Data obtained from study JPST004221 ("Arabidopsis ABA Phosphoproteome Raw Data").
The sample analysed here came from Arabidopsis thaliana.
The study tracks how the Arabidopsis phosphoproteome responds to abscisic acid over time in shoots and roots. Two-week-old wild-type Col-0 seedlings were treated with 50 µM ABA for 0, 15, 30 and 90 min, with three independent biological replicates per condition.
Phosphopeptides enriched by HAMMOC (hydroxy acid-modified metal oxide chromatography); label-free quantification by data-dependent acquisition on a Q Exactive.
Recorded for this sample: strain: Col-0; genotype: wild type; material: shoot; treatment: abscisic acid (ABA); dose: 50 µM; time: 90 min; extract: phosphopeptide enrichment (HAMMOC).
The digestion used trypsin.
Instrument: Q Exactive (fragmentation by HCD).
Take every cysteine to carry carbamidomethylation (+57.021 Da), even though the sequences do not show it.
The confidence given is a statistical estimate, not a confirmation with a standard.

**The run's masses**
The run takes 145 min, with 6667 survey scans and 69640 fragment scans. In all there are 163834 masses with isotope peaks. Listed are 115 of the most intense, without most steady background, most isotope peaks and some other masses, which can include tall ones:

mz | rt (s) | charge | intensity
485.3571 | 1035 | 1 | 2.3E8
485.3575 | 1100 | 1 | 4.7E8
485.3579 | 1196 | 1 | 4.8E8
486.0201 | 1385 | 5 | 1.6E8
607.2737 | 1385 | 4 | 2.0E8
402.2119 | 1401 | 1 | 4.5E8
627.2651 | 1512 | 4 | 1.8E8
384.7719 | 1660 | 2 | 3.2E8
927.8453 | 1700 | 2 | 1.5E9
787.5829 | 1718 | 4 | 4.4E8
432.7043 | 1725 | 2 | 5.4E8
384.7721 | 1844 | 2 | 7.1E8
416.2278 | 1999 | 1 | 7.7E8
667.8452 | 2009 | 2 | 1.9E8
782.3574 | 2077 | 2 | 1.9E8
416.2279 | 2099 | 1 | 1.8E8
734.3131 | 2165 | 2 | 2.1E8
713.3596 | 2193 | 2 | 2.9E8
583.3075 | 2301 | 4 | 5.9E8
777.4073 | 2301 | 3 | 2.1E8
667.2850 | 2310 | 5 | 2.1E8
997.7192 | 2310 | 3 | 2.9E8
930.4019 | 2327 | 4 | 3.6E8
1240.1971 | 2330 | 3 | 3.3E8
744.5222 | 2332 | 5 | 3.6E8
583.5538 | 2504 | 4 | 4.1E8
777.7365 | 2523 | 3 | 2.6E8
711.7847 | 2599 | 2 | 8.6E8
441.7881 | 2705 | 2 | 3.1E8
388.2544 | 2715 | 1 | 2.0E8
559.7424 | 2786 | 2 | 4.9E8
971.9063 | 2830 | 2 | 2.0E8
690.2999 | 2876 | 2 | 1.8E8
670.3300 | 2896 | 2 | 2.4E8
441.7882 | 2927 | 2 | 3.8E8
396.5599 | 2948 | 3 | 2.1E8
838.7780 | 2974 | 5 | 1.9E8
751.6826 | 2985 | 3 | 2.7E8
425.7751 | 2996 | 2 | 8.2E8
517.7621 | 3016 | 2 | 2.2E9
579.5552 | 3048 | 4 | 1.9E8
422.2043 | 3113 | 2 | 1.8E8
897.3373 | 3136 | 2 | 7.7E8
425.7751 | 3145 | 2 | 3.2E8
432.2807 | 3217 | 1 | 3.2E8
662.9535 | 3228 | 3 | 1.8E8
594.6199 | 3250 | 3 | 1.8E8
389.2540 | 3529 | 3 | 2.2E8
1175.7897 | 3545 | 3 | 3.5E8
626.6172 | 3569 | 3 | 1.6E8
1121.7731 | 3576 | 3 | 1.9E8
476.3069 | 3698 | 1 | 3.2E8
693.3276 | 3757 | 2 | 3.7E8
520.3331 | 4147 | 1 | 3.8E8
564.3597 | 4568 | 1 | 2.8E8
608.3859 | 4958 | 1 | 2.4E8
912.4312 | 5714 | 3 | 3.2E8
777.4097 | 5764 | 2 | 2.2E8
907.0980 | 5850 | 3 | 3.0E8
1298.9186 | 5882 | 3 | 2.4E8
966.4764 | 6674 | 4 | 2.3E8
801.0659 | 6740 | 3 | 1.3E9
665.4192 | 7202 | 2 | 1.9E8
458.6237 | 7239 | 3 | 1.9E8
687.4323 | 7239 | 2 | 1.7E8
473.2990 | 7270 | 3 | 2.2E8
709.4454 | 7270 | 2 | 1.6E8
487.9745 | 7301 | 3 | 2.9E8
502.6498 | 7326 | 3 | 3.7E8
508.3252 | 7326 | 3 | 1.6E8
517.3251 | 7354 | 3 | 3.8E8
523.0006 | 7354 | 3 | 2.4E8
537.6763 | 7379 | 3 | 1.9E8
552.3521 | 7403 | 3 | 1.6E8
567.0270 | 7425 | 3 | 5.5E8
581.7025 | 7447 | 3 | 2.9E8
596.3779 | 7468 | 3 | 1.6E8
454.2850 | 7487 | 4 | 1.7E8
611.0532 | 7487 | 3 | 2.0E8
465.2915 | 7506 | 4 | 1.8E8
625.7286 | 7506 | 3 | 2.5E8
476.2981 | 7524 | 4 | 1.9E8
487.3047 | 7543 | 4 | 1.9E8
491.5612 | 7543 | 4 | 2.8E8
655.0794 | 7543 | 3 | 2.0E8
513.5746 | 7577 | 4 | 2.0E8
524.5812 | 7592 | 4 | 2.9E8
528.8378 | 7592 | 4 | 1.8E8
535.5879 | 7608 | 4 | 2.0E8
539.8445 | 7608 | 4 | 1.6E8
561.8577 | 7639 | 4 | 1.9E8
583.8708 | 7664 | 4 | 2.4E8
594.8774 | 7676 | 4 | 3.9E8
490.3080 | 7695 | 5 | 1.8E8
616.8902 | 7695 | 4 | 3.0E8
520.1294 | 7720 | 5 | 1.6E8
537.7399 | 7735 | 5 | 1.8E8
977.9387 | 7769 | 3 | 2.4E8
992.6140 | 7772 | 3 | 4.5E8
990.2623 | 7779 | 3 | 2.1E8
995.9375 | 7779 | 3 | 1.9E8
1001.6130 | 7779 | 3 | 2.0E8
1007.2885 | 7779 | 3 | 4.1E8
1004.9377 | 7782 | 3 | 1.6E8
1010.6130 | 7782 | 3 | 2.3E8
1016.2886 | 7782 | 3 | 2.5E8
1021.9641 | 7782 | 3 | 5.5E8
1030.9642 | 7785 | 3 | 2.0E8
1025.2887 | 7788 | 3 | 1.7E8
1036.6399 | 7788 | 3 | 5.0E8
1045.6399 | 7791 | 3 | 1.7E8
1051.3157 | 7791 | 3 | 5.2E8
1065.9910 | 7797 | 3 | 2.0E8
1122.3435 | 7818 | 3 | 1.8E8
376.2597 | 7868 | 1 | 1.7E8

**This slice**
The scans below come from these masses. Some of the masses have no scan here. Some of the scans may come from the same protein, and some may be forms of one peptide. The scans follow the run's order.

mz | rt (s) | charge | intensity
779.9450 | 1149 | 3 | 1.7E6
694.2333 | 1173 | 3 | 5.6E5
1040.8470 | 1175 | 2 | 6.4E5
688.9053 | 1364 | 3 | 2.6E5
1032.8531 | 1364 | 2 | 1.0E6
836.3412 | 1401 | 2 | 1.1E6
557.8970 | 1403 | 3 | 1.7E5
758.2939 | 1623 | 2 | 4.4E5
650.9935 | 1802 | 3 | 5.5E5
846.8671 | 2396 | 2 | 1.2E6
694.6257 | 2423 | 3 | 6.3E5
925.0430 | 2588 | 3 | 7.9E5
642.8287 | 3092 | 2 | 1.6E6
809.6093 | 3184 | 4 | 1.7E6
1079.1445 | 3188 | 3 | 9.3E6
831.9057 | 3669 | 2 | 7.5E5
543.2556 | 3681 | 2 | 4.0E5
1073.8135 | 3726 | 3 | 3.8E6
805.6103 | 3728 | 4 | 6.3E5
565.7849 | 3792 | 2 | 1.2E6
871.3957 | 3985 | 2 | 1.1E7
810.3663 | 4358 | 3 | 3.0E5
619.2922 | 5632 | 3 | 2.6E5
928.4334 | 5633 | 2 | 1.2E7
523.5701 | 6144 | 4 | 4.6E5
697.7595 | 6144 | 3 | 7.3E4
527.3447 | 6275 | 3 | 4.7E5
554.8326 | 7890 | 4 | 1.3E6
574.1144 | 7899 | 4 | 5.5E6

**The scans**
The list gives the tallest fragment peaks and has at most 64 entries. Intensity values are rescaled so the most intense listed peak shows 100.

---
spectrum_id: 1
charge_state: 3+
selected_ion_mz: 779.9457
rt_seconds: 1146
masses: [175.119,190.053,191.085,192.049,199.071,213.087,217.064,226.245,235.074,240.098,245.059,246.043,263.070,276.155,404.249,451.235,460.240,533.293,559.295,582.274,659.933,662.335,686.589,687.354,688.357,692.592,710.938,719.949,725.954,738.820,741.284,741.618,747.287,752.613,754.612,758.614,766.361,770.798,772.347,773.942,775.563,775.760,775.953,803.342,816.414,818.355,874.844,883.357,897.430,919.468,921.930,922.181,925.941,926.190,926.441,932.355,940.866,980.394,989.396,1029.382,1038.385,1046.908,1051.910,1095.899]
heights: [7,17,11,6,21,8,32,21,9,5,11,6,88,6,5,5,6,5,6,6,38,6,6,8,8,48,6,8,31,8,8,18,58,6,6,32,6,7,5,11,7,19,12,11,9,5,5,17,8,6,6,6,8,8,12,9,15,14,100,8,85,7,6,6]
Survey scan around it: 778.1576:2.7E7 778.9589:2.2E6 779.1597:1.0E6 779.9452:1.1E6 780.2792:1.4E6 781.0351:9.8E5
Sequence: M[Oxidation]DPDCES[Phospho]EDEDEKEEKEK
Estimated probability: 0.99
From: Zinc finger CCCH domain-containing protein 19 (NERD, Q9SIV5)
Explained peaks:
y16-H3PO4++	989.396
b2	263.070
y16++	1038.385
parent-H3PO4+++	747.287
y16+++	692.592
parent-CH4SO+++	758.614
b2-CH4SO	199.071
y14-H3PO4++	883.357
y15-H3PO4++	940.866
parent-H2O+++	773.942
b2-H2O	245.059
y13-H3PO4++	803.342
a2	235.074
y16-H2O++	1029.382
y12-H3PO4++	738.820
int(DP)	213.087
y17-H3PO4++	1046.908
y17++	1095.899
y9++	582.274
y5	662.335
y7	919.468
y7++	460.240
y2	276.155
y3	404.249
y4	533.293
y7-H2O++	451.235

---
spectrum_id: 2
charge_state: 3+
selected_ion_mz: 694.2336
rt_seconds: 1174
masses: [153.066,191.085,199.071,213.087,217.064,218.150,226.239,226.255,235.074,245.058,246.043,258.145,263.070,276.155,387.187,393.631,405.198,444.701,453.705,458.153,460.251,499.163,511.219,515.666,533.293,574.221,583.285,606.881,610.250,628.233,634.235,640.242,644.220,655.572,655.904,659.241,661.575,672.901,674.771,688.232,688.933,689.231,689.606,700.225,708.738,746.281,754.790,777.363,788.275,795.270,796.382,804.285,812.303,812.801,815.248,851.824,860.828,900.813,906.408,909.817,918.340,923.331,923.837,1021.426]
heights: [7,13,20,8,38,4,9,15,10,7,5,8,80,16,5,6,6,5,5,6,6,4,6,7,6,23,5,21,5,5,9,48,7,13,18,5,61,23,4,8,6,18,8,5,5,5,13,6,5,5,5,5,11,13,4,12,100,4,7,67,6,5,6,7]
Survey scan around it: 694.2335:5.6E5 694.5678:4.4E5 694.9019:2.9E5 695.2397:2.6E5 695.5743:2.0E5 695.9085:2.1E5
Compared with scan 1, this peptide measures about 257.14 Da lighter. Shared peaks include that scan's b2 and y2. Shifted by that mass, divided by the ion's charge: that scan's y5 to 405.198 (y3 here), y9++ to 453.705 (y7++ here), y16++ to 909.817 (y14++ here), y16+++ to 606.881 (y14+++ here).
Sequence: M[Oxidation]DPDCES[Phospho]EDEDEKEEK
Estimated probability: 0.99
From: Zinc finger CCCH domain-containing protein 19 (NERD, Q9SIV5)
Explained peaks:
y14-H3PO4++	860.828
b2	263.070
y14++	909.817
parent-H3PO4+++	661.575
parent-CH4SO+++	672.901
y14+++	606.881
b2-CH4SO	199.071
y2	276.155
y12-H3PO4++	754.790
y13-H3PO4++ iso1	812.801
y13-H3PO4++	812.303
a2	235.074
y2-H2O	258.145
int(DP)	213.087
parent-H2O+++	688.232
b2-H2O	245.058
y8	1021.426
y7	906.408
y3	405.198
y8++	511.219
y4	533.293
y6	777.363
y15-H3PO4++	918.340
y7++	453.705
y3-H2O	387.187
y7-H2O++	444.701
y10++	659.241
y12-NH3++	795.270
y10-H3PO4++	610.250
b6-CH4SO	700.225
y11-H3PO4++	674.771
y14-H2O++	900.813

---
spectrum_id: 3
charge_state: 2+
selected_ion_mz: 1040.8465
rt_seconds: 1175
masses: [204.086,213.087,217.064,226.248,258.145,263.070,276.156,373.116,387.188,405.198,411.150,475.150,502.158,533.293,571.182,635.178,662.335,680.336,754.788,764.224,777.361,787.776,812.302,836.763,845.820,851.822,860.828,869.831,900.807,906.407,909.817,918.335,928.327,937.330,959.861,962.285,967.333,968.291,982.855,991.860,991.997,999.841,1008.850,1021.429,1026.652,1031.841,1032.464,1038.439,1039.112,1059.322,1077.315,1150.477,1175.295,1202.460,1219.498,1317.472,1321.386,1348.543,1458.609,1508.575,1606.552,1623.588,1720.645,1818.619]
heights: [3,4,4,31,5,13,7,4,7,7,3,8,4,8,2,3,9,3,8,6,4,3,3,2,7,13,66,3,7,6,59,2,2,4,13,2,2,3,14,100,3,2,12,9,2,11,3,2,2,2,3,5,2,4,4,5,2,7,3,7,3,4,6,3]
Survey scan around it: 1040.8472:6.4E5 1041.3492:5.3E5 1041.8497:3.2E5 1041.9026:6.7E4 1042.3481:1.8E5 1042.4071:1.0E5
The same neutral mass as scan 2, at another charge and at about the same time. The peaks in common include scan 2's b2, y2, y3, y4, y6, y7, y8 and y14++.
Sequence: M[Oxidation]DPDCES[Phospho]EDEDEKEEK
Estimated probability: 0.99
From: Zinc finger CCCH domain-containing protein 19 (NERD, Q9SIV5)
Explained peaks:
parent-H3PO4++	991.860
y14-H3PO4++	860.828
y14++	909.817
b2	263.070
parent-CH4SO++	1008.850
parent-H2O++	1031.841
y5	662.335
y8	1021.429
b4	475.150
y4	533.293
y12-H3PO4++	754.788
y11-H3PO4	1348.543
y14-H2O++	900.807
y2	276.156
y12-H3PO4	1508.575
y3-H2O	387.188
y3	405.198
y7	906.407
b6	764.224
y14-H3PO4	1720.645
y10	1317.472
y9	1150.477
y2-H2O	258.145
int(DP)	213.087
y13-H3PO4	1623.588
y10-H3PO4	1219.498
y6	777.361
int(PDC)	373.116
int(PDCE)	502.158
b4-CH4SO	411.150
b5	635.178
y13-H3PO4++	812.302
y12	1606.552
y14	1818.619
b9-H3PO4	1077.315
b8-H3PO4	962.285
y15-H3PO4++	918.335
y15++	967.333
b5-CH4SO	571.182
b11-H3PO4	1321.386
b9	1175.295

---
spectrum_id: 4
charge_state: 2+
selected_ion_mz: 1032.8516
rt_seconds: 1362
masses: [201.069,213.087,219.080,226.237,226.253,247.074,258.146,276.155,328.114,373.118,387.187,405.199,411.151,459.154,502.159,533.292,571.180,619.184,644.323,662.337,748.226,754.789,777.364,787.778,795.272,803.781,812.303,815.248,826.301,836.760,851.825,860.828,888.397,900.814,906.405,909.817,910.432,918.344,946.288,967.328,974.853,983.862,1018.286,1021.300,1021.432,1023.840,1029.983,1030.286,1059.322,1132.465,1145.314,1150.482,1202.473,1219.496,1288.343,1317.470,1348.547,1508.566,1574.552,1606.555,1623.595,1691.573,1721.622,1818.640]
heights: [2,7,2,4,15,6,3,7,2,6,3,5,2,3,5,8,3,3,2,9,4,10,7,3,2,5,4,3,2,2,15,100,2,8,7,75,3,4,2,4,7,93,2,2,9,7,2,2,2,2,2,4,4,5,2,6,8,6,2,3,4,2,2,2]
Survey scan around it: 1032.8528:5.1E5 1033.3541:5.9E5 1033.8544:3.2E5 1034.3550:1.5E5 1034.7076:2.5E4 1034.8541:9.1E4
Compared with scan 3, the neutral mass is about 15.99 Da lighter. Shared peaks include scan 3's y7, y8, y9, y10, y12, y14, y14++ and y15++. Moved by the same mass: scan 3's b2 to 247.074, b4 to 459.154, b5 to 619.184, b6 to 748.226.
Sequence: MDPDCES[Phospho]EDEDEKEEK
Estimated probability: 0.99
From: Zinc finger CCCH domain-containing protein 19 (NERD, Q9SIV5)
Explained peaks:
y14-H3PO4++	860.828
parent-H3PO4++	983.862
y14++	909.817
y12-H3PO4++	754.789
y8	1021.432
y5	662.337
y14-H2O++	900.814
y4	533.292
y11-H3PO4	1348.547
y6	777.364
y7	906.405
parent-H2O++	1023.840
int(DP)	213.087
y2	276.155
y12-H3PO4	1508.566
y10	1317.470
int(PDC)	373.118
b2	247.074
y3	405.199
int(PDCE)	502.159
y10-H3PO4	1219.496
y12++	803.781
y13-H3PO4++	812.303
b6	748.226
y9	1150.482
y15-H3PO4++	918.344
y13-H3PO4	1623.595
y15++	967.328
b4	459.154
b5	619.184
y3-H2O	387.187
y2-H2O	258.146
y12	1606.555
b8-H3PO4	946.288
y7-H2O	888.397
b14-H3PO4	1691.573
y5-H2O	644.323
y14	1818.640
a2	219.080
y12-NH3++	795.272
y9-H2O	1132.465
int(DPD)	328.114
b10	1288.343

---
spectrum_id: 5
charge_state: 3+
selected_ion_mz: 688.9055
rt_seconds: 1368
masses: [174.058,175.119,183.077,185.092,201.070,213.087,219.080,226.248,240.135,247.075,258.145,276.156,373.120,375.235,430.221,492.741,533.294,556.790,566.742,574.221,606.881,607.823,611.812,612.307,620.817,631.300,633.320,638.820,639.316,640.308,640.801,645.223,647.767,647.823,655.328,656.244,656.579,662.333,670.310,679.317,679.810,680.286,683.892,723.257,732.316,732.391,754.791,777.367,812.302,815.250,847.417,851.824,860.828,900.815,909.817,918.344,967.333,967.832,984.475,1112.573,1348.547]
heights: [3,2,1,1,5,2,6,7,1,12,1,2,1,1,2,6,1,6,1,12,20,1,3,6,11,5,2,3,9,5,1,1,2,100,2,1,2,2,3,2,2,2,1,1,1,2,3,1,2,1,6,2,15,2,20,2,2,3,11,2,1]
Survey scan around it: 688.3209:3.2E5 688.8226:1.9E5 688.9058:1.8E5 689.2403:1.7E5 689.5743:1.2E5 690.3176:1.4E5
The same neutral mass as scan 4, at another charge and at about the same time. The peaks in common include that scan's b2, y2, y4, y5, y6, y14++ and y15++.
Sequence: MDPDCES[Phospho]EDEDEKEEK
Estimated probability: 0.99
From: Zinc finger CCCH domain-containing protein 19 (NERD, Q9SIV5)
Explained peaks:
y14++	909.817
y14+++	606.881
y14-H3PO4++	860.828
b2	247.075
a2	219.080
y12-H3PO4++	754.791
y15++ iso1	967.832
y13-H3PO4++	812.302
y2	276.156
y15++	967.333
y14-H2O++	900.815
parent-H3PO4+++ iso1	656.579
y5	662.333
y15-H3PO4++	918.344
y2-H2O	258.145
parent-H3PO4+++	656.244
y4	533.294
y15+++	645.223
int(PDC)	373.120
y9-H2O++	566.742
y6	777.367
y11-H3PO4	1348.547

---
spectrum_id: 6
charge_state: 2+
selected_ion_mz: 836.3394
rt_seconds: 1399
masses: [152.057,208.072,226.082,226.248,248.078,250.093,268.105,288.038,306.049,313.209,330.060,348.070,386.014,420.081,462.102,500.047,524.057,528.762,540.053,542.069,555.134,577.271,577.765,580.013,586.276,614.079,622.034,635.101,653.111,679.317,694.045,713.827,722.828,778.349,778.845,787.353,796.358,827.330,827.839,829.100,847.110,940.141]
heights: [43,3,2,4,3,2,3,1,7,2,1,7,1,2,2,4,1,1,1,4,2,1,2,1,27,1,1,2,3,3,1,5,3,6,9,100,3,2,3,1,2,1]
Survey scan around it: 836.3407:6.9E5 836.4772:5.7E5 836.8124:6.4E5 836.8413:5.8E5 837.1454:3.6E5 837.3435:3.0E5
Sequence: RREEQQQTDWS[Phospho]E
Estimated probability: 0.90
From: Protein MAINTENANCE OF MERISTEMS (MAIN, Q9LMT7)
Explained peaks:
parent-H3PO4++	787.353
b9++	586.276
b11-H3PO4++	713.827
parent-NH3++	827.839
b10++	679.317
parent-H2O++	827.330
b9-NH3++	577.765
b2	313.209
b8++	528.762
b9-H2O++	577.271

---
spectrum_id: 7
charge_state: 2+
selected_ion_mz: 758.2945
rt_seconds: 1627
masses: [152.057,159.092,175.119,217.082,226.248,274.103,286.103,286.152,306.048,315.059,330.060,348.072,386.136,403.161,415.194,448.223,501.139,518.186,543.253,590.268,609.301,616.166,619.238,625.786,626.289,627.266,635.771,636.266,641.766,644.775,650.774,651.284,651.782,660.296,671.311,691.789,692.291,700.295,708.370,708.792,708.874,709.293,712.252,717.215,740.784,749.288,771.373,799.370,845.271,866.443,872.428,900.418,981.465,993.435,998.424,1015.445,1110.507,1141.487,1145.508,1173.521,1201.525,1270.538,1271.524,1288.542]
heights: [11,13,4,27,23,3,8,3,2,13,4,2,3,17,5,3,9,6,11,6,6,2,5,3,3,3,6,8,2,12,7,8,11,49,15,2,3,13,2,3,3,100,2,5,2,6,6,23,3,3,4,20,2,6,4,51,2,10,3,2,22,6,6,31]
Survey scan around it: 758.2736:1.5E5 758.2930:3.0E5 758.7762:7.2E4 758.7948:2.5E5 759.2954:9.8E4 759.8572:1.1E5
Sequence: REEQQQTDWS[Phospho]E
Estimated probability: 0.99
From: Protein MAINTENANCE OF MERISTEMS (MAIN, Q9LMT7)
Explained peaks:
b8	1015.445
y2-H3PO4	217.082
b6	799.370
b9	1201.525
b7	900.418
y3-H3PO4	403.161
b5	671.311
W immonium	159.092
y2	315.059
b4	543.253
y3	501.139
b10-H3PO4	1270.538
y4-H3PO4	518.186
parent-H2O++	749.288
a6	771.373
b10-H3PO4++	635.771
y5-H3PO4	619.238
y5	717.215
b3	415.194
b8-NH3	998.424
a7	872.428
b2	286.152
y6	845.271
y4	616.166

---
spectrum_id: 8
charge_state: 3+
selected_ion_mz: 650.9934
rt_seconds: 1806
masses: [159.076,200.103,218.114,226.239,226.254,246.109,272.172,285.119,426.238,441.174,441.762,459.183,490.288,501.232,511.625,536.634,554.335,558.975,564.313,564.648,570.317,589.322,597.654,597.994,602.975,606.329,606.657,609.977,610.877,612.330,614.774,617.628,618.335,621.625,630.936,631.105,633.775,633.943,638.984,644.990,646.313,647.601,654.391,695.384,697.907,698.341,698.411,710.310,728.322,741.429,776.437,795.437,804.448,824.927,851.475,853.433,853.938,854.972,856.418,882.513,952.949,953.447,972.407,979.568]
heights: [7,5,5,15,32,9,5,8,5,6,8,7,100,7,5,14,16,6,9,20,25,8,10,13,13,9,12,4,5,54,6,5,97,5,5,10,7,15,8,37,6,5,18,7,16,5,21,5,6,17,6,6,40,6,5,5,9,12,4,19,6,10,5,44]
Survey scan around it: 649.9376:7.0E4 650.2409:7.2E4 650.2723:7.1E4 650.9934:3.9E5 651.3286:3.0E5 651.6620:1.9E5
Sequence: SGTGS[Phospho]SSSLKPPGQTRPVK
Estimated probability: 0.95
Could also be: SGTGSS[Phospho]SSLKPPGQTRPVK (confidence 0.05)
Too few site-determining ions to place the modification firmly.
From: Sulfate transporter 4.1, chloroplastic (SULTR4;1, Q9FY46)
Explained peaks, assuming the first:
y9++	490.288
parent-H3PO4+++	618.335
y9	979.568
y16-H3PO4++	804.448
parent-H2O+++	644.990
y13++ iso1	698.411
y8	882.513
y12++	654.391
y14++	741.429
y13++	697.907
y10++	554.335
y17+++	602.975
y17-H3PO4++	854.972
b18-H3PO4++	853.938
b3	246.109
y8++	441.762
b4-H2O	285.119
b6-H3PO4	459.183
int(GT)	159.076
y15++	824.927
y16++	853.433
y11++	610.877
b10	972.407
a3	218.114

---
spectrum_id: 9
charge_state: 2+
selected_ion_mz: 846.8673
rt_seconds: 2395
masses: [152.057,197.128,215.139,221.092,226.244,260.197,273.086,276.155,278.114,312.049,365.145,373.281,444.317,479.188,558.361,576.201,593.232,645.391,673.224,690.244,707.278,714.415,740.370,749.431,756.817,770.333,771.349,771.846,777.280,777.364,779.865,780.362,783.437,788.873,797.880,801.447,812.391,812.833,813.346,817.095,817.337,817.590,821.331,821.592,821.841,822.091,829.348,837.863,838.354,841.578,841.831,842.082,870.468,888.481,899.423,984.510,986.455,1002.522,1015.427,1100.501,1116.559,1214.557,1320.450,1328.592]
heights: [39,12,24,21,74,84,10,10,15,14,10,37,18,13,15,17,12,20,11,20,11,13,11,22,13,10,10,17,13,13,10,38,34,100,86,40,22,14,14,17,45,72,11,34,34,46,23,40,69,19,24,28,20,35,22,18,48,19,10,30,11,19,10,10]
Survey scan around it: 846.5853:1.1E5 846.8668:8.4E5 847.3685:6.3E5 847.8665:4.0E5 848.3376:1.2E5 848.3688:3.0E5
Sequence: YGGSNNNSSS[Phospho]SNALLK
Estimated probability: 0.85
Could also be: YGGSNNNSSSS[Phospho]NALLK (confidence 0.15)
Too few site-determining ions to place the modification firmly.
From: Sulfate transporter 4.1, chloroplastic (SULTR4;1, Q9FY46)
Explained peaks, assuming the first:
parent-H3PO4++	797.880
y2	260.197
parent-NH3++	838.354
y9	986.455
y8-H3PO4	801.447
parent-H2O++	837.863
y3	373.281
y9-H3PO4	888.481
y10	1100.501
y8	899.423
y7	812.391
b2	221.092
y6	645.391
b7-NH3	690.244
y10-H3PO4	1002.522
y4	444.317
b6-NH3	576.201
y5	558.361
b3	278.114
y15-NH3++	756.817
y7-H3PO4	714.415
b5	479.188
b8-NH3	777.280
b6	593.232
y11-H3PO4	1116.559
b7	707.278
b13	1320.450
y12	1328.592
b4	365.145

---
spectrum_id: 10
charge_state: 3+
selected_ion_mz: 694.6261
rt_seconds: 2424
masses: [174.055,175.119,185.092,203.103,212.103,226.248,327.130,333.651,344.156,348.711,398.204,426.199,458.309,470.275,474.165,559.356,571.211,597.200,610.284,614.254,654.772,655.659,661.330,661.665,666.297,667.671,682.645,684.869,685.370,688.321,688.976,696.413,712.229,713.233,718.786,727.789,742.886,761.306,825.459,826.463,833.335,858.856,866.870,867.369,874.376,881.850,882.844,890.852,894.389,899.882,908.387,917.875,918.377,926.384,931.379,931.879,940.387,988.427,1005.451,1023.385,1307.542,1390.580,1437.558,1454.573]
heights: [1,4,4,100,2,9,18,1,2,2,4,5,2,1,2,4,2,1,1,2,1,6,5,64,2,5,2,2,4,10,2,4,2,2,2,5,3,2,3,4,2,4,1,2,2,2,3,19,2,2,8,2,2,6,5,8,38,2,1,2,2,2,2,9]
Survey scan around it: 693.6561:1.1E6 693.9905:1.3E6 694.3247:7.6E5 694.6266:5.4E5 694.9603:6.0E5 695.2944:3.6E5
Sequence: KKDEEEDNW[Trp->Kynurenin]EM[Oxidation]PGGDVPS
Estimated probability: 0.40
From: hypothetical protein (AT9943_LOCUS12176, A0A7G2ENT5), if the peptide is right
Explained peaks:
y2	203.103
b16++	940.387
b15++	890.852
int(PGGD)	327.130
b11	1454.573
b16-NH3++	931.879
int(PGGDV)	426.199
b11++	727.789
b16-H2O++	931.379
y2-H2O	185.092
b7	874.376
b11-CH4SO	1390.580
b10	1307.542
b15-H2O++	881.850
int(PGG)	212.103
b14++	833.335
b11-NH3	1437.558
b8	988.427
b11-H2O++	718.786
y7-H2O	610.284

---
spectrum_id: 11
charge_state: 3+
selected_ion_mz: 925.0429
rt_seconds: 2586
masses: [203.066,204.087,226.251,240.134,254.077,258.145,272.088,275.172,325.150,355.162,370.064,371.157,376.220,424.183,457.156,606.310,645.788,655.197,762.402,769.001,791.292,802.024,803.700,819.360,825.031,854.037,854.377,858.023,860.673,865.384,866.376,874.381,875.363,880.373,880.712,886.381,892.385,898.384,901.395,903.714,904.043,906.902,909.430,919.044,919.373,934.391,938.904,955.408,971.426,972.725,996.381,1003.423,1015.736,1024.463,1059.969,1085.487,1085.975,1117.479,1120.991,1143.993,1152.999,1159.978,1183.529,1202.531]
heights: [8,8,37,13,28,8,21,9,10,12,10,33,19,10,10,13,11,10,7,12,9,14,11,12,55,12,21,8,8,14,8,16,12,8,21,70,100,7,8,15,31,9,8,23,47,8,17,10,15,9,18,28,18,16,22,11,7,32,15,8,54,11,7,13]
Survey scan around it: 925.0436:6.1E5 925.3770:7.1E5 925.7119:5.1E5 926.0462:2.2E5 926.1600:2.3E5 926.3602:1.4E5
Sequence: DSS[Phospho]VADIEEGREDHEDM[Oxidation]GVTETQK
Estimated probability: 0.90
Could also be: DS[Phospho]SVADIEEGREDHEDM[Oxidation]GVTETQK (confidence 0.10)
Too few site-determining ions to place the modification firmly.
From: Zinc finger CCCH domain-containing protein 19 (NERD, Q9SIV5)
Explained peaks, assuming the first:
parent-H3PO4+++	892.385
y20++	1152.999
parent-NH3+++	919.373
b4-H3PO4	371.157
y19++	1117.479
parent-CH4SO+++ iso1	904.043
y17++	1003.423
parent-H2O+++	919.044
y18++	1059.969
b3-H3PO4	272.088
y3	376.220
y16++	938.904
y15++	874.381
y9	1024.463
y17-CH4SO++	971.426
parent-CH4SO+++	903.714
y15-H2O++	865.384
y21+++	802.024
y21++	1202.531
y5	606.310
y11++	645.788
y19-CH4SO++	1085.487
b3	370.064
b6	655.197
y2	275.172
y16-CH4SO++	906.902
b2	203.066
y2-NH3	258.145
y20-H2O++	1143.993
y8	909.430
y7	762.402

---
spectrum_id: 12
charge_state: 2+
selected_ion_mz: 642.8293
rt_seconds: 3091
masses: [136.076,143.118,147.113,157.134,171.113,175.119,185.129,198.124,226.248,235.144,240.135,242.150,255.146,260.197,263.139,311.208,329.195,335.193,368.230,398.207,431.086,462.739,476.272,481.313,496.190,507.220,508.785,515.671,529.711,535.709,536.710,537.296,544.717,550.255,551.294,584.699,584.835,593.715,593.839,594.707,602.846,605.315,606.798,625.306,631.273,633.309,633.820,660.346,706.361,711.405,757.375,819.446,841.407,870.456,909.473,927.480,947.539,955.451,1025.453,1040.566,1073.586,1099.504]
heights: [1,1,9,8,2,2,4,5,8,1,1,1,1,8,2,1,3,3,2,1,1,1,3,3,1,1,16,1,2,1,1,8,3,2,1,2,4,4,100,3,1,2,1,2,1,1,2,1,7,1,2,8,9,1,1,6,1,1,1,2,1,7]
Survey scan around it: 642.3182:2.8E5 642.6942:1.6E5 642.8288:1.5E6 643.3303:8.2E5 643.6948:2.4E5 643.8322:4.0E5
Sequence: LGS[Phospho]KLTESEIK
Estimated probability: 0.99
From: Calcium-dependent protein kinase 29 (CPK29, Q8RWL2)
Explained peaks:
parent-H3PO4++	593.839
y9-H3PO4++	508.785
y1	147.113
y2	260.197
y7	819.446
y10-H3PO4++	537.296
y6	706.361
b9-H3PO4	927.480
y4	476.272
b5-H3PO4	481.313
b10-H3PO4	1040.566
parent-H2O++	633.820
b4-H3PO4	368.230
y5	605.315
b2	171.113
b7-H3PO4	711.405
a2	143.118
y8	947.539
b9	1025.453
y10-H3PO4	1073.586
b3-H3PO4	240.135

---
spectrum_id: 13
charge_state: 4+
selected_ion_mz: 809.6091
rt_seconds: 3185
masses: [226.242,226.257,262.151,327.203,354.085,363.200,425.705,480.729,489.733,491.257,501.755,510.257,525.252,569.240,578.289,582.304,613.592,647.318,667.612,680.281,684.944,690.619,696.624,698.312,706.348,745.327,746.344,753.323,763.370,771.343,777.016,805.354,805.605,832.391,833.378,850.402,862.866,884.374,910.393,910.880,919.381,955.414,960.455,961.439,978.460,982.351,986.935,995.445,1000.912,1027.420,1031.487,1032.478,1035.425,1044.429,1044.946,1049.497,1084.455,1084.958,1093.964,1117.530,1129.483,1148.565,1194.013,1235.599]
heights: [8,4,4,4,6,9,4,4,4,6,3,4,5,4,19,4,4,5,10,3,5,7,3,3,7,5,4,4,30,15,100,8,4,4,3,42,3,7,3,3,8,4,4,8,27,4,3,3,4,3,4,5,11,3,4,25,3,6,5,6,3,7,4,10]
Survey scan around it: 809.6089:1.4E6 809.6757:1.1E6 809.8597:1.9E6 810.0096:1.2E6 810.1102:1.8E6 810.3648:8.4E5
Sequence: WS[Phospho]PTKPSPQSANQSM[Oxidation]NYSVAQSGQSQTSR
Estimated probability: 0.95
From: Zinc finger CCCH domain-containing protein 19 (NERD, Q9SIV5)
Explained peaks:
y8	850.402
y7	763.370
y9	978.460
y10	1049.497
y5	578.289
b18-H2O++	1035.425
y12	1235.599
y3	363.200
parent-NH3++++	805.354
b16++	919.381
y6	706.348
y11	1148.565
y4	491.257
b19-H2O++	1084.958
b2	354.085
y10-NH3	1032.478
b19++	1093.964
b13++	745.327
y10++	525.252
b5-H3PO4	582.304
y9++	489.733
int(PTK)	327.203
parent-NH3++++ iso1	805.605
y2	262.151
y8-H2O	832.391
y9-H2O++	480.729
y10-H2O	1031.487
y7-NH3	746.344
b17++	1000.912
y9-H2O	960.455
y8++	425.705
b18-H3PO4++	995.445
b20++	1129.483
b18++	1044.429
y8-NH3	833.378
b5	680.281

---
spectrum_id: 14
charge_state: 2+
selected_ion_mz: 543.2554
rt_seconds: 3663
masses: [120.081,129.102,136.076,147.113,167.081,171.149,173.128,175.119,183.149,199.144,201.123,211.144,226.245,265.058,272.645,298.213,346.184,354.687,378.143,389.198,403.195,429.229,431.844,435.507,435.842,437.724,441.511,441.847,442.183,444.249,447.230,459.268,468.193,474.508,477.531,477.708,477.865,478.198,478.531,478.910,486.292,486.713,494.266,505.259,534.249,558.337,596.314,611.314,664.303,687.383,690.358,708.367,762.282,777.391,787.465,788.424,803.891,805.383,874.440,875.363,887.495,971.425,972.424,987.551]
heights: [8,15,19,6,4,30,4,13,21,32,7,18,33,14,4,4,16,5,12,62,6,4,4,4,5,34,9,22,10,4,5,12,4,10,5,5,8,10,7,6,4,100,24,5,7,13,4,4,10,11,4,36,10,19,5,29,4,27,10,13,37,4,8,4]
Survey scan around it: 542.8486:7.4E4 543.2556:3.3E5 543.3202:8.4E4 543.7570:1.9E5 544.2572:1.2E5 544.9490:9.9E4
Sequence: LPS[Phospho]PTSTFR
Estimated probability: 0.99
From: PHD finger family protein / SWIB complex BAF60b domain-containing protein / GYF domain-containing protein (At2g18090, Q94JX1)
Explained peaks:
y8++	486.713
y7-H3PO4++	389.198
y6	708.367
y8-H3PO4++	437.724
parent-H3PO4++	494.266
a2	183.149
y7-H3PO4	777.391
b2	211.144
int(PS[Phospho])	265.058
y1	175.119
y7	875.363
b3	378.143
y8-H3PO4	874.440
y8-NH3++	478.198
y8	972.424
F immonium	120.081
parent-H2O++	534.249
y8-H2O++	477.708
y6++	354.687
y6-H2O	690.358
y5	611.314

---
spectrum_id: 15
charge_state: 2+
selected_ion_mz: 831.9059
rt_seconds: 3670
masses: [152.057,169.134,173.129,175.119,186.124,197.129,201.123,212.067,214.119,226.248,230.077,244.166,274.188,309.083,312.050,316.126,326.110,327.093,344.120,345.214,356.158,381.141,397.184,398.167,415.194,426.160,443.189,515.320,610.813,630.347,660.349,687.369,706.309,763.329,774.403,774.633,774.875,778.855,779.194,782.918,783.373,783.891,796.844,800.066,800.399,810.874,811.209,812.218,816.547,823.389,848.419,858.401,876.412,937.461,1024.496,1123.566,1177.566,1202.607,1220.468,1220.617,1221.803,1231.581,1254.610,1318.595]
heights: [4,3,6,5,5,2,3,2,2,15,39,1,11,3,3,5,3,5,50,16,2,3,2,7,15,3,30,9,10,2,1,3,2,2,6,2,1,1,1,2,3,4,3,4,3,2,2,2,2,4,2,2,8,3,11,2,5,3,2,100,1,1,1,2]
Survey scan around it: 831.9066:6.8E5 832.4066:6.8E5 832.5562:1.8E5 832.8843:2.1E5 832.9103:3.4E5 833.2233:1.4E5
Sequence: DNNVPVSYSGN[Deamidated]GIPTK
Estimated probability: 0.99
From: Uncharacterized TPR repeat-containing protein At2g32450 (At2g32450, Q8S8L9)
Explained peaks:
y12	1220.617
b3	344.120
b2	230.077
b4	443.189
y3	345.214
a4	415.194
y10	1024.496
y12++	610.813
y5	515.320
y8	774.403
b3-NH3	327.093
int(NV-CO)	186.124
a3	316.126
parent-NH3++	823.389
y9	937.461
b3-H2O	326.110
y12-H2O	1202.607
int(VP-CO)	169.134
y7	687.369
b4-NH3	426.160
int(VP)	197.129
int(NV)	214.119
b2-H2O	212.067
y6	630.347
b13	1318.595
y11	1123.566
y13++	660.349

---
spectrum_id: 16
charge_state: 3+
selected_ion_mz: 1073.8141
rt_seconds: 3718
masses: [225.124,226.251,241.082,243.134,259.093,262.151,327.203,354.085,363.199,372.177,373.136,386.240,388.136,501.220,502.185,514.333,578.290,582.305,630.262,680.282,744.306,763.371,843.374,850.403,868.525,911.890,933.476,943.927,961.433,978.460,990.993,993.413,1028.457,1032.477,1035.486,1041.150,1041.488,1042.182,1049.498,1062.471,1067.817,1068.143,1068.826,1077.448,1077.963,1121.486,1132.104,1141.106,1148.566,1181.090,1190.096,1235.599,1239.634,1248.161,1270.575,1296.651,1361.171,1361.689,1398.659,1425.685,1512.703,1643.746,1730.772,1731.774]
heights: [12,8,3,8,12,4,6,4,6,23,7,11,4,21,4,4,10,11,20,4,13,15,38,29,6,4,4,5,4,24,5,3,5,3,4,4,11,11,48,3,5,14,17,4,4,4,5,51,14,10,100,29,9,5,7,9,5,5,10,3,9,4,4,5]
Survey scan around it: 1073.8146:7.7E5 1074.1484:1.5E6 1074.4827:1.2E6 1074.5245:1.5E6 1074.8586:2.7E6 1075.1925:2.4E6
Compared with scan 13, this peptide measures about 15.99 Da lighter. Recurring here: scan 13's y3, y5, y7, y8, y9, y10, y11 and y12. Moved by the same mass, divided by the ion's charge: scan 13's b20++ to 1121.486.
Sequence: WS[Phospho]PTKPSPQSANQSMNYSVAQSGQSQTSR
Estimated probability: 0.98
From: Zinc finger CCCH domain-containing protein 19 (NERD, Q9SIV5)
Explained peaks:
y10	1049.498
y8	850.403
y12	1235.599
y9	978.460
y7	763.371
parent-NH3+++	1068.143
y11	1148.566
parent-H3PO4+++ iso1	1041.488
b5-H3PO4	582.305
y13	1398.659
y5	578.290
y14	1512.703
y24++	1270.575
int(PTK)	327.203
y3	363.199
b17-H3PO4++	943.927
parent-H2O+++	1067.817
y16 iso1	1731.774
b5	680.282
parent-H3PO4+++	1041.150
y2	262.151
y16	1730.772
b19-NH3++	1077.448
y15	1643.746
b20++	1121.486
b2	354.085
y10-NH3	1032.477

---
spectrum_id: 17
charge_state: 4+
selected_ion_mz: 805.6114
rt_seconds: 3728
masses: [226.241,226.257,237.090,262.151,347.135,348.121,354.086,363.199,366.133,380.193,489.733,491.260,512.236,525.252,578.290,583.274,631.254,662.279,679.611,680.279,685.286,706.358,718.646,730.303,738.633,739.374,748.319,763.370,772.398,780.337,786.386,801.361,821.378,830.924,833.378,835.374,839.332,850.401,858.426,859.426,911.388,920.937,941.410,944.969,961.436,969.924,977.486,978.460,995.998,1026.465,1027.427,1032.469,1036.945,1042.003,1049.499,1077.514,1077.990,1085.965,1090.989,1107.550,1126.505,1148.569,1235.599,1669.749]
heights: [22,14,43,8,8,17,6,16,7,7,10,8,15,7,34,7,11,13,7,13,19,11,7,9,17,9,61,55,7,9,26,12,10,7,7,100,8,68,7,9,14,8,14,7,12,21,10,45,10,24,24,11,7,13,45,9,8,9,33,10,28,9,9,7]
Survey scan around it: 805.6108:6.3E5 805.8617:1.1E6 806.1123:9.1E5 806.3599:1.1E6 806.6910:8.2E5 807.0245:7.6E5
The same neutral mass as scan 16, in a different charge state and at about the same time. Recurring here: that scan's y3, y5, y7, y8, y9, y10, y11 and y12.
Sequence: WS[Phospho]PTKPSPQSANQSMNYSVAQSGQSQTSR
Estimated probability: 0.90
Could also be: WSPTKPS[Phospho]PQSANQSMNYSVAQSGQSQTSR (confidence 0.05)
Too few site-determining ions to place the modification firmly.
From: Zinc finger CCCH domain-containing protein 19 (NERD, Q9SIV5)
Explained peaks, assuming the first:
y8	850.401
y7	763.370
y10	1049.499
y9	978.460
y5	578.290
b18-H2O++	1027.427
y3	363.199
b16++	911.388
b5	680.279
parent-NH3++++	801.361
y10-NH3	1032.469
y9++	489.733
y11	1148.569
y12	1235.599
b14-NH3++	780.337
b19++	1085.965
y4	491.260
y2	262.151
y8-NH3	833.378
y10++	525.252
b2	354.086

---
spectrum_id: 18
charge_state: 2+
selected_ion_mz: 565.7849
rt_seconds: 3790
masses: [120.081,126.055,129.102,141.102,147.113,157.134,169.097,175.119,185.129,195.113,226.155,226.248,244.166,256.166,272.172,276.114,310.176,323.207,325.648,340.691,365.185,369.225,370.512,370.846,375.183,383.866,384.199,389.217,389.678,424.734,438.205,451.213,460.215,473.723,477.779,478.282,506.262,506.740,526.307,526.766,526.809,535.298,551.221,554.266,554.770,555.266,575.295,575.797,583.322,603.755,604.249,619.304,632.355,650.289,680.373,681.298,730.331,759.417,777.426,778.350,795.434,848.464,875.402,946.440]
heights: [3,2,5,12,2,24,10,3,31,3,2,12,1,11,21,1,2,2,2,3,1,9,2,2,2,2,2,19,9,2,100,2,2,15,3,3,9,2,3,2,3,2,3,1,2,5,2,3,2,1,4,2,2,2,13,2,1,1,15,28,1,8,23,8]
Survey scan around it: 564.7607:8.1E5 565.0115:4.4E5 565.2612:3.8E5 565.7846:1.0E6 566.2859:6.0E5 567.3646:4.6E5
Sequence: AIAPPELS[Phospho]PR
Estimated probability: 0.99
From: Zinc finger CCCH domain-containing protein 19 (NERD, Q9SIV5)
Explained peaks:
y7++	438.205
b2	185.129
y6	778.350
a2	157.134
y7	875.402
y2	272.172
y7-H3PO4++	389.217
y7-H3PO4	777.426
y8++	473.723
y6-H3PO4	680.373
int(AP-CO)	141.102
b3	256.166
int(AP)	169.097
y6++	389.678
y8	946.440
y8-H3PO4	848.464
y1	175.119
int(PP)	195.113
y6-H3PO4++	340.691
y8-H3PO4++	424.734
y5	681.298
y5-H3PO4	583.322

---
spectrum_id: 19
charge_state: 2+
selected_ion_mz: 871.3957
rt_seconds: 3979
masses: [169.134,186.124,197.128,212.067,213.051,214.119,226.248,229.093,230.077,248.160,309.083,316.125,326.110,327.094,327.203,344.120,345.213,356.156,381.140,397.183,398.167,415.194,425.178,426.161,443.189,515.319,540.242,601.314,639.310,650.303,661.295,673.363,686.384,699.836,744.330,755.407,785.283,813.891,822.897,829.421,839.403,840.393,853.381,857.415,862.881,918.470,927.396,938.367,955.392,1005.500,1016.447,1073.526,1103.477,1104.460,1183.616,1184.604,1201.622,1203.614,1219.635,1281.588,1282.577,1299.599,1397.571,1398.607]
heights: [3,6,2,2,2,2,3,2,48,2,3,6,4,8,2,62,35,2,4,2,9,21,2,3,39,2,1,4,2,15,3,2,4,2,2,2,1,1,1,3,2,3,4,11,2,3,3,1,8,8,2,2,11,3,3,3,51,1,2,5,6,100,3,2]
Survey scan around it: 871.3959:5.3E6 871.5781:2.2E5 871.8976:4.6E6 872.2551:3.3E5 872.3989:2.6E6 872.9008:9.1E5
Compared with scan 15, this peptide measures about 78.98 Da heavier. Recurring here: that scan's b2, b3, b4, y3 and y5. Shifted by that mass: scan 15's b13 to 1397.571, y8 to 853.381, y9 to 1016.447, y10 to 1103.477, y12 to 1299.599.
Sequence: DNNVPVSYS[Phospho]GNGIPTK
Estimated probability: 0.99
From: Uncharacterized TPR repeat-containing protein At2g32450 (At2g32450, Q8S8L9)
Explained peaks:
y12	1299.599
b3	344.120
y12-H3PO4	1201.622
b2	230.077
b4	443.189
y3	345.213
a4	415.194
y12++	650.303
y10	1103.477
b3-NH3	327.094
y10-H3PO4	1005.500
a3	316.125
y12-NH3	1282.577
int(NV-CO)	186.124
y12-H2O	1281.588
b3-H2O	326.110
y7	686.384
y12-H3PO4++	601.314
y8	853.381
b13	1397.571
y9-H3PO4	918.470
b4-NH3	426.161
int(VP-CO)	169.134
int(NV)	214.119
b4-H2O	425.178
b2-H2O	212.067
y13++	699.836
y9	1016.447
int(VP)	197.128
y2	248.160
y5	515.319
y3-H2O	327.203
parent-NH3++	862.881
b2-NH3	213.051
b6	639.310
int(NN)	229.093
y8-H3PO4	755.407
b5	540.242

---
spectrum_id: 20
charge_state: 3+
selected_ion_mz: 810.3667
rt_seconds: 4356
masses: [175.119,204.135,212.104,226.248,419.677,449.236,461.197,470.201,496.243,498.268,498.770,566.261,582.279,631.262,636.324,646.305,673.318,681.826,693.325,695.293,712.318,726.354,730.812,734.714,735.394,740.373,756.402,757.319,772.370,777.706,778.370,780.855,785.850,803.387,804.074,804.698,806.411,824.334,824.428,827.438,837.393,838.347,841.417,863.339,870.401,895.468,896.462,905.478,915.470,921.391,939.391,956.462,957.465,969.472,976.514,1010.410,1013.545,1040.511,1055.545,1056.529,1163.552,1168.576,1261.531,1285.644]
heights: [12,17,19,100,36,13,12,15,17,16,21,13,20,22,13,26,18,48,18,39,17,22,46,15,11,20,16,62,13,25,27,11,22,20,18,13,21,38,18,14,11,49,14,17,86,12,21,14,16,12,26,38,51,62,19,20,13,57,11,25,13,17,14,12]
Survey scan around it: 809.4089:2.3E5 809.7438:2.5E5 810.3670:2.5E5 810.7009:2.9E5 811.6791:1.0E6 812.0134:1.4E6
Sequence: SGS[Phospho]GGLREPPNEQAVLNM[Oxidation]YEGK
Estimated probability: 0.45
Could also be: S[Phospho]GSGGLREPPNEQAVLNM[Oxidation]YEGK (confidence 0.40)
Too few site-determining ions to place the modification firmly.
From: Prefoldin subunit 2 (PFD2, Q9LJ98)
Explained peaks, assuming the first:
y7	870.401
y6	757.319
y8	969.472
y9	1040.511
b14-H3PO4++	681.826
b14++	730.812
b7	695.293
b8	824.334
b13-H3PO4++	646.305
parent-H3PO4+++	777.706
b8-H3PO4	726.354
b12++	631.262
y7-CH4SO	806.411
b12-H3PO4++	582.279
y14++	803.387
y9-CH4SO	976.514
int(PN)	212.104
y6-CH4SO	693.325
y2	204.135
y4	496.243
y10	1168.576
y8-CH4SO	905.478
b12	1261.531
parent-NH3+++	804.698
b12-H3PO4	1163.552
int(PPNEQ)	566.261
b9++	461.197
b9	921.391
Probable co-eluting peptide: RGGADVTVASVETQVGVDACHGIK, charge 3, m/z 809.41; its peaks: b8 756.402, b9 827.438, y9 956.462, b11 1013.545

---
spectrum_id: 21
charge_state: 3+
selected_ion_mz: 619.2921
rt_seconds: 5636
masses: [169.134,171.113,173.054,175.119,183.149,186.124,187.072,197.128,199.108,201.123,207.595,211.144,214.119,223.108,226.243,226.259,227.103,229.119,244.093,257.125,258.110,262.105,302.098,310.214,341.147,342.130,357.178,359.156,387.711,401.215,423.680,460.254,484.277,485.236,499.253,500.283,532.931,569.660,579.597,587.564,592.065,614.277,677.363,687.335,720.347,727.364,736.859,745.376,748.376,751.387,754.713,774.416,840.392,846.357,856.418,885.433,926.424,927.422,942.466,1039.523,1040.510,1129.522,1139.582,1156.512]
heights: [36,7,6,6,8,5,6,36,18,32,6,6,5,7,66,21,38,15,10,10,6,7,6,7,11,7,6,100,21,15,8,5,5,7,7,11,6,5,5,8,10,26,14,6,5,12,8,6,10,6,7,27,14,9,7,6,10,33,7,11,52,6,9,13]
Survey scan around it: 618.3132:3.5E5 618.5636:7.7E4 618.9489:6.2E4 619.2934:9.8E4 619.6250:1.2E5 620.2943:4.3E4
Sequence: DIQQEIQDGEVEIPEN
Estimated probability: 0.99
From: Large ribosomal subunit protein uL11z (RPL12A, P50883)
Explained peaks:
y3	359.156
a2	201.123
b5	614.277
b2	229.119
b10	1156.512
b6	727.364
y3-H2O	341.147
y2-H2O	244.093
b4	485.236
y2	262.105
y3-NH3	342.130
int(IQQE)	499.253
int(DGE)	302.098
b3	357.178

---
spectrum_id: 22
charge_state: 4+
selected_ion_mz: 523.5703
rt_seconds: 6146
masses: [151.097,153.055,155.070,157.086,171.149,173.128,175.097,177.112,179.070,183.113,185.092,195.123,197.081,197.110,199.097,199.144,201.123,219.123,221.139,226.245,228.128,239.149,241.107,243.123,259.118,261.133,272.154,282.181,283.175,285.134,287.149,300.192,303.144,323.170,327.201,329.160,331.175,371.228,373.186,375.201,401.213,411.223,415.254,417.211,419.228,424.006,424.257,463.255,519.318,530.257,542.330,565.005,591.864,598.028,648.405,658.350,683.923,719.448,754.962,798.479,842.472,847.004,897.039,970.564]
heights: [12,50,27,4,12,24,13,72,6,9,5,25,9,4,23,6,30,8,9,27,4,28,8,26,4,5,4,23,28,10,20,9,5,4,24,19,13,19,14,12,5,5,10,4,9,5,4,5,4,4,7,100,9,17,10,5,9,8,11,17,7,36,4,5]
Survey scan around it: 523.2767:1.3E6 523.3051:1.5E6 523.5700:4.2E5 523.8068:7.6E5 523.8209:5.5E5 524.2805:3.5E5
Sequence: VTVVPSAAALVIKALKEPER
Estimated probability: 0.99
From: Large ribosomal subunit protein uL11z (RPL12A, P50883) (or a close relative)
Explained peaks:
y16+++	565.005
y16++	847.004
b2	201.123
a2	173.128
int(AAAL)	327.201
b3-H2O	282.181
int(LKE)	371.228
y17+++	598.028
y15++	798.479
y14++	754.962
y11++	648.405
y12++	683.923
y10++	591.864
b2-H2O	183.113
b3	300.192
y13++	719.448
y7	842.472
y9++	542.330
y8	970.564
y5	658.350
y3	401.213
y4	530.257

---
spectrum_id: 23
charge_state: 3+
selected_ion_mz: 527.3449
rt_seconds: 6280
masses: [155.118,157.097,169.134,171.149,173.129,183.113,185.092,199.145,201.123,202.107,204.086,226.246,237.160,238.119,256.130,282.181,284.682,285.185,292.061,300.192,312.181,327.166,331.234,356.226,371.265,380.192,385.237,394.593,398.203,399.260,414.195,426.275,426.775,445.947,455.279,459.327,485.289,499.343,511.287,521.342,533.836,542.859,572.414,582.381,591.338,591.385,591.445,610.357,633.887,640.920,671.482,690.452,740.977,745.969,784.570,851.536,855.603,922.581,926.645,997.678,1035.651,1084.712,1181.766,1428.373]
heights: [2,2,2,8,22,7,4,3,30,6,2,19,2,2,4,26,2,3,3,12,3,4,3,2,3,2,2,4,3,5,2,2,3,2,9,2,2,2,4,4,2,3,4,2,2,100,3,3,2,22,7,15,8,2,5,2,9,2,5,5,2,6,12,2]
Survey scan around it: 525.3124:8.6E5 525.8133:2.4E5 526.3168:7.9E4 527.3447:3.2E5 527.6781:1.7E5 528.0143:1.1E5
Compared with scan 22, this peptide measures about 511.24 Da lighter. Shared peaks include scan 22's b2 and b3. Shifted by that mass, divided by the ion's charge: that scan's y7 to 331.234 (y3 here), y8 to 459.327 (y4 here), y14++ to 499.343 (y10++ here), y15++ to 542.859 (y11++ here), y16++ to 591.385 (y12++ here).
Sequence: VTVVPSAAALVIKALK
Estimated probability: 0.99
From: Large ribosomal subunit protein uL11z (RPL12A, P50883) (or a close relative)
Explained peaks:
y12++	591.385
b2	201.123
b3-H2O	282.181
a2	173.129
y13++	640.920
y14++	690.452
b3	300.192
y12	1181.766
y8	855.603
y15++	740.977
int(VV-CO)	171.149
y6	671.482
b2-H2O	183.113
y11	1084.712
b4	399.260
y9	926.645
y10	997.678
y7	784.570
int(PS)	185.092
int(PSA)	256.130
y5	572.414
int(PSAA)	327.166
parent-H2O+++	521.342
int(PSAAAL)	511.287
int(VV)	199.145
int(PSAAA)	398.203
a4	371.265
y3	331.234
y11++	542.859
int(PSA-H2O)	238.119
int(PS-CO)	157.097
y10++	499.343
y12-H2O++	582.381
y4	459.327

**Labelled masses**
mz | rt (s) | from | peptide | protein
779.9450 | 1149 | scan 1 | M[Oxidation]DPDCES[Phospho]EDEDEKEEKEK | NERD
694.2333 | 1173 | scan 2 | M[Oxidation]DPDCES[Phospho]EDEDEKEEK | NERD
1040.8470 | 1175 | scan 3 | M[Oxidation]DPDCES[Phospho]EDEDEKEEK | NERD
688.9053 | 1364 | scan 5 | MDPDCES[Phospho]EDEDEKEEK | NERD
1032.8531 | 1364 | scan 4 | MDPDCES[Phospho]EDEDEKEEK | NERD
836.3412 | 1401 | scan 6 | RREEQQQTDWS[Phospho]E | MAIN
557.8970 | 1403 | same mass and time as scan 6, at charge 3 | RREEQQQTDWS[Phospho]E | MAIN
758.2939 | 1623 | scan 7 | REEQQQTDWS[Phospho]E | MAIN
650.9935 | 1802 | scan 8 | SGTGS[Phospho]SSSLKPPGQTRPVK (site uncertain) | SULTR4;1
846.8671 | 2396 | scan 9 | YGGSNNNSSS[Phospho]SNALLK (site uncertain) | SULTR4;1
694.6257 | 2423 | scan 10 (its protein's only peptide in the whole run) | KKDEEEDNW[Trp->Kynurenin]EM[Oxidation]PGGDVPS (only a guess) | hypothetical protein (A0A7G2ENT5), if the peptide is right (rests on one peptide)
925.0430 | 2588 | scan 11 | DSS[Phospho]VADIEEGREDHEDM[Oxidation]GVTETQK (site uncertain) | NERD
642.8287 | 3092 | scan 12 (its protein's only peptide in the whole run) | LGS[Phospho]KLTESEIK | CPK29 (rests on one peptide)
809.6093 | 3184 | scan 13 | WS[Phospho]PTKPSPQSANQSM[Oxidation]NYSVAQSGQSQTSR | NERD
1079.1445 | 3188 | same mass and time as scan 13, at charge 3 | WS[Phospho]PTKPSPQSANQSM[Oxidation]NYSVAQSGQSQTSR | NERD
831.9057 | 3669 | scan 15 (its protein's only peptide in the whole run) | DNNVPVSYSGN[Deamidated]GIPTK | At2g32450 (rests on one peptide)
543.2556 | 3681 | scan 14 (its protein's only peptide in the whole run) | LPS[Phospho]PTSTFR | PHD finger family protein / SWIB complex BAF60b domain-containing protein / GYF domain-containing protein (Q94JX1) (rests on one peptide)
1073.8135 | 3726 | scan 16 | WS[Phospho]PTKPSPQSANQSMNYSVAQSGQSQTSR | NERD
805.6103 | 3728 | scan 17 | WS[Phospho]PTKPSPQSANQSMNYSVAQSGQSQTSR (site uncertain) | NERD
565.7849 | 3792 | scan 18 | AIAPPELS[Phospho]PR | NERD
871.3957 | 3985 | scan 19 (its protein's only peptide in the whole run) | DNNVPVSYS[Phospho]GNGIPTK | At2g32450 (rests on one peptide)
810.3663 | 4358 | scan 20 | SGS[Phospho]GGLREPPNEQAVLNM[Oxidation]YEGK (site uncertain) | PFD2
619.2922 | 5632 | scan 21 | DIQQEIQDGEVEIPEN | RPL12A
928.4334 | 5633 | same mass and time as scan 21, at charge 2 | DIQQEIQDGEVEIPEN | RPL12A
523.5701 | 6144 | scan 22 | VTVVPSAAALVIKALKEPER | RPL12A (or a close relative)
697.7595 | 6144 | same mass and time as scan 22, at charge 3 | VTVVPSAAALVIKALKEPER | RPL12A (or a close relative)
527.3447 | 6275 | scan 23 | VTVVPSAAALVIKALK | RPL12A (or a close relative)
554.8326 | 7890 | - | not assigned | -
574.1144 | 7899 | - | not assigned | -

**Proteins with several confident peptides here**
- Scans 1, 2, 3, 4, 5, 11, 13, 16, 17 and 18: 5 peptides of Zinc finger CCCH domain-containing protein 19 (NERD, Q9SIV5). These scans cover residues 468-491, 1150-1167, 1274-1283 and 1443-1471 of its 1773 residues.
- Scans 6 and 7: 2 peptides of Protein MAINTENANCE OF MERISTEMS (MAIN, Q9LMT7). These scans cover residues 467-478 of its 478 residues.
- Scans 8 and 9: 2 peptides of Sulfate transporter 4.1, chloroplastic (SULTR4;1, Q9FY46). These scans cover residues 18-36 and 662-677 of its 685 residues.
- Scans 21, 22 and 23: 3 peptides of Large ribosomal subunit protein uL11z (RPL12A, P50883). These scans cover residues 72-91 and 151-166 of its 166 residues. 2 of the peptides could also come from a close relative.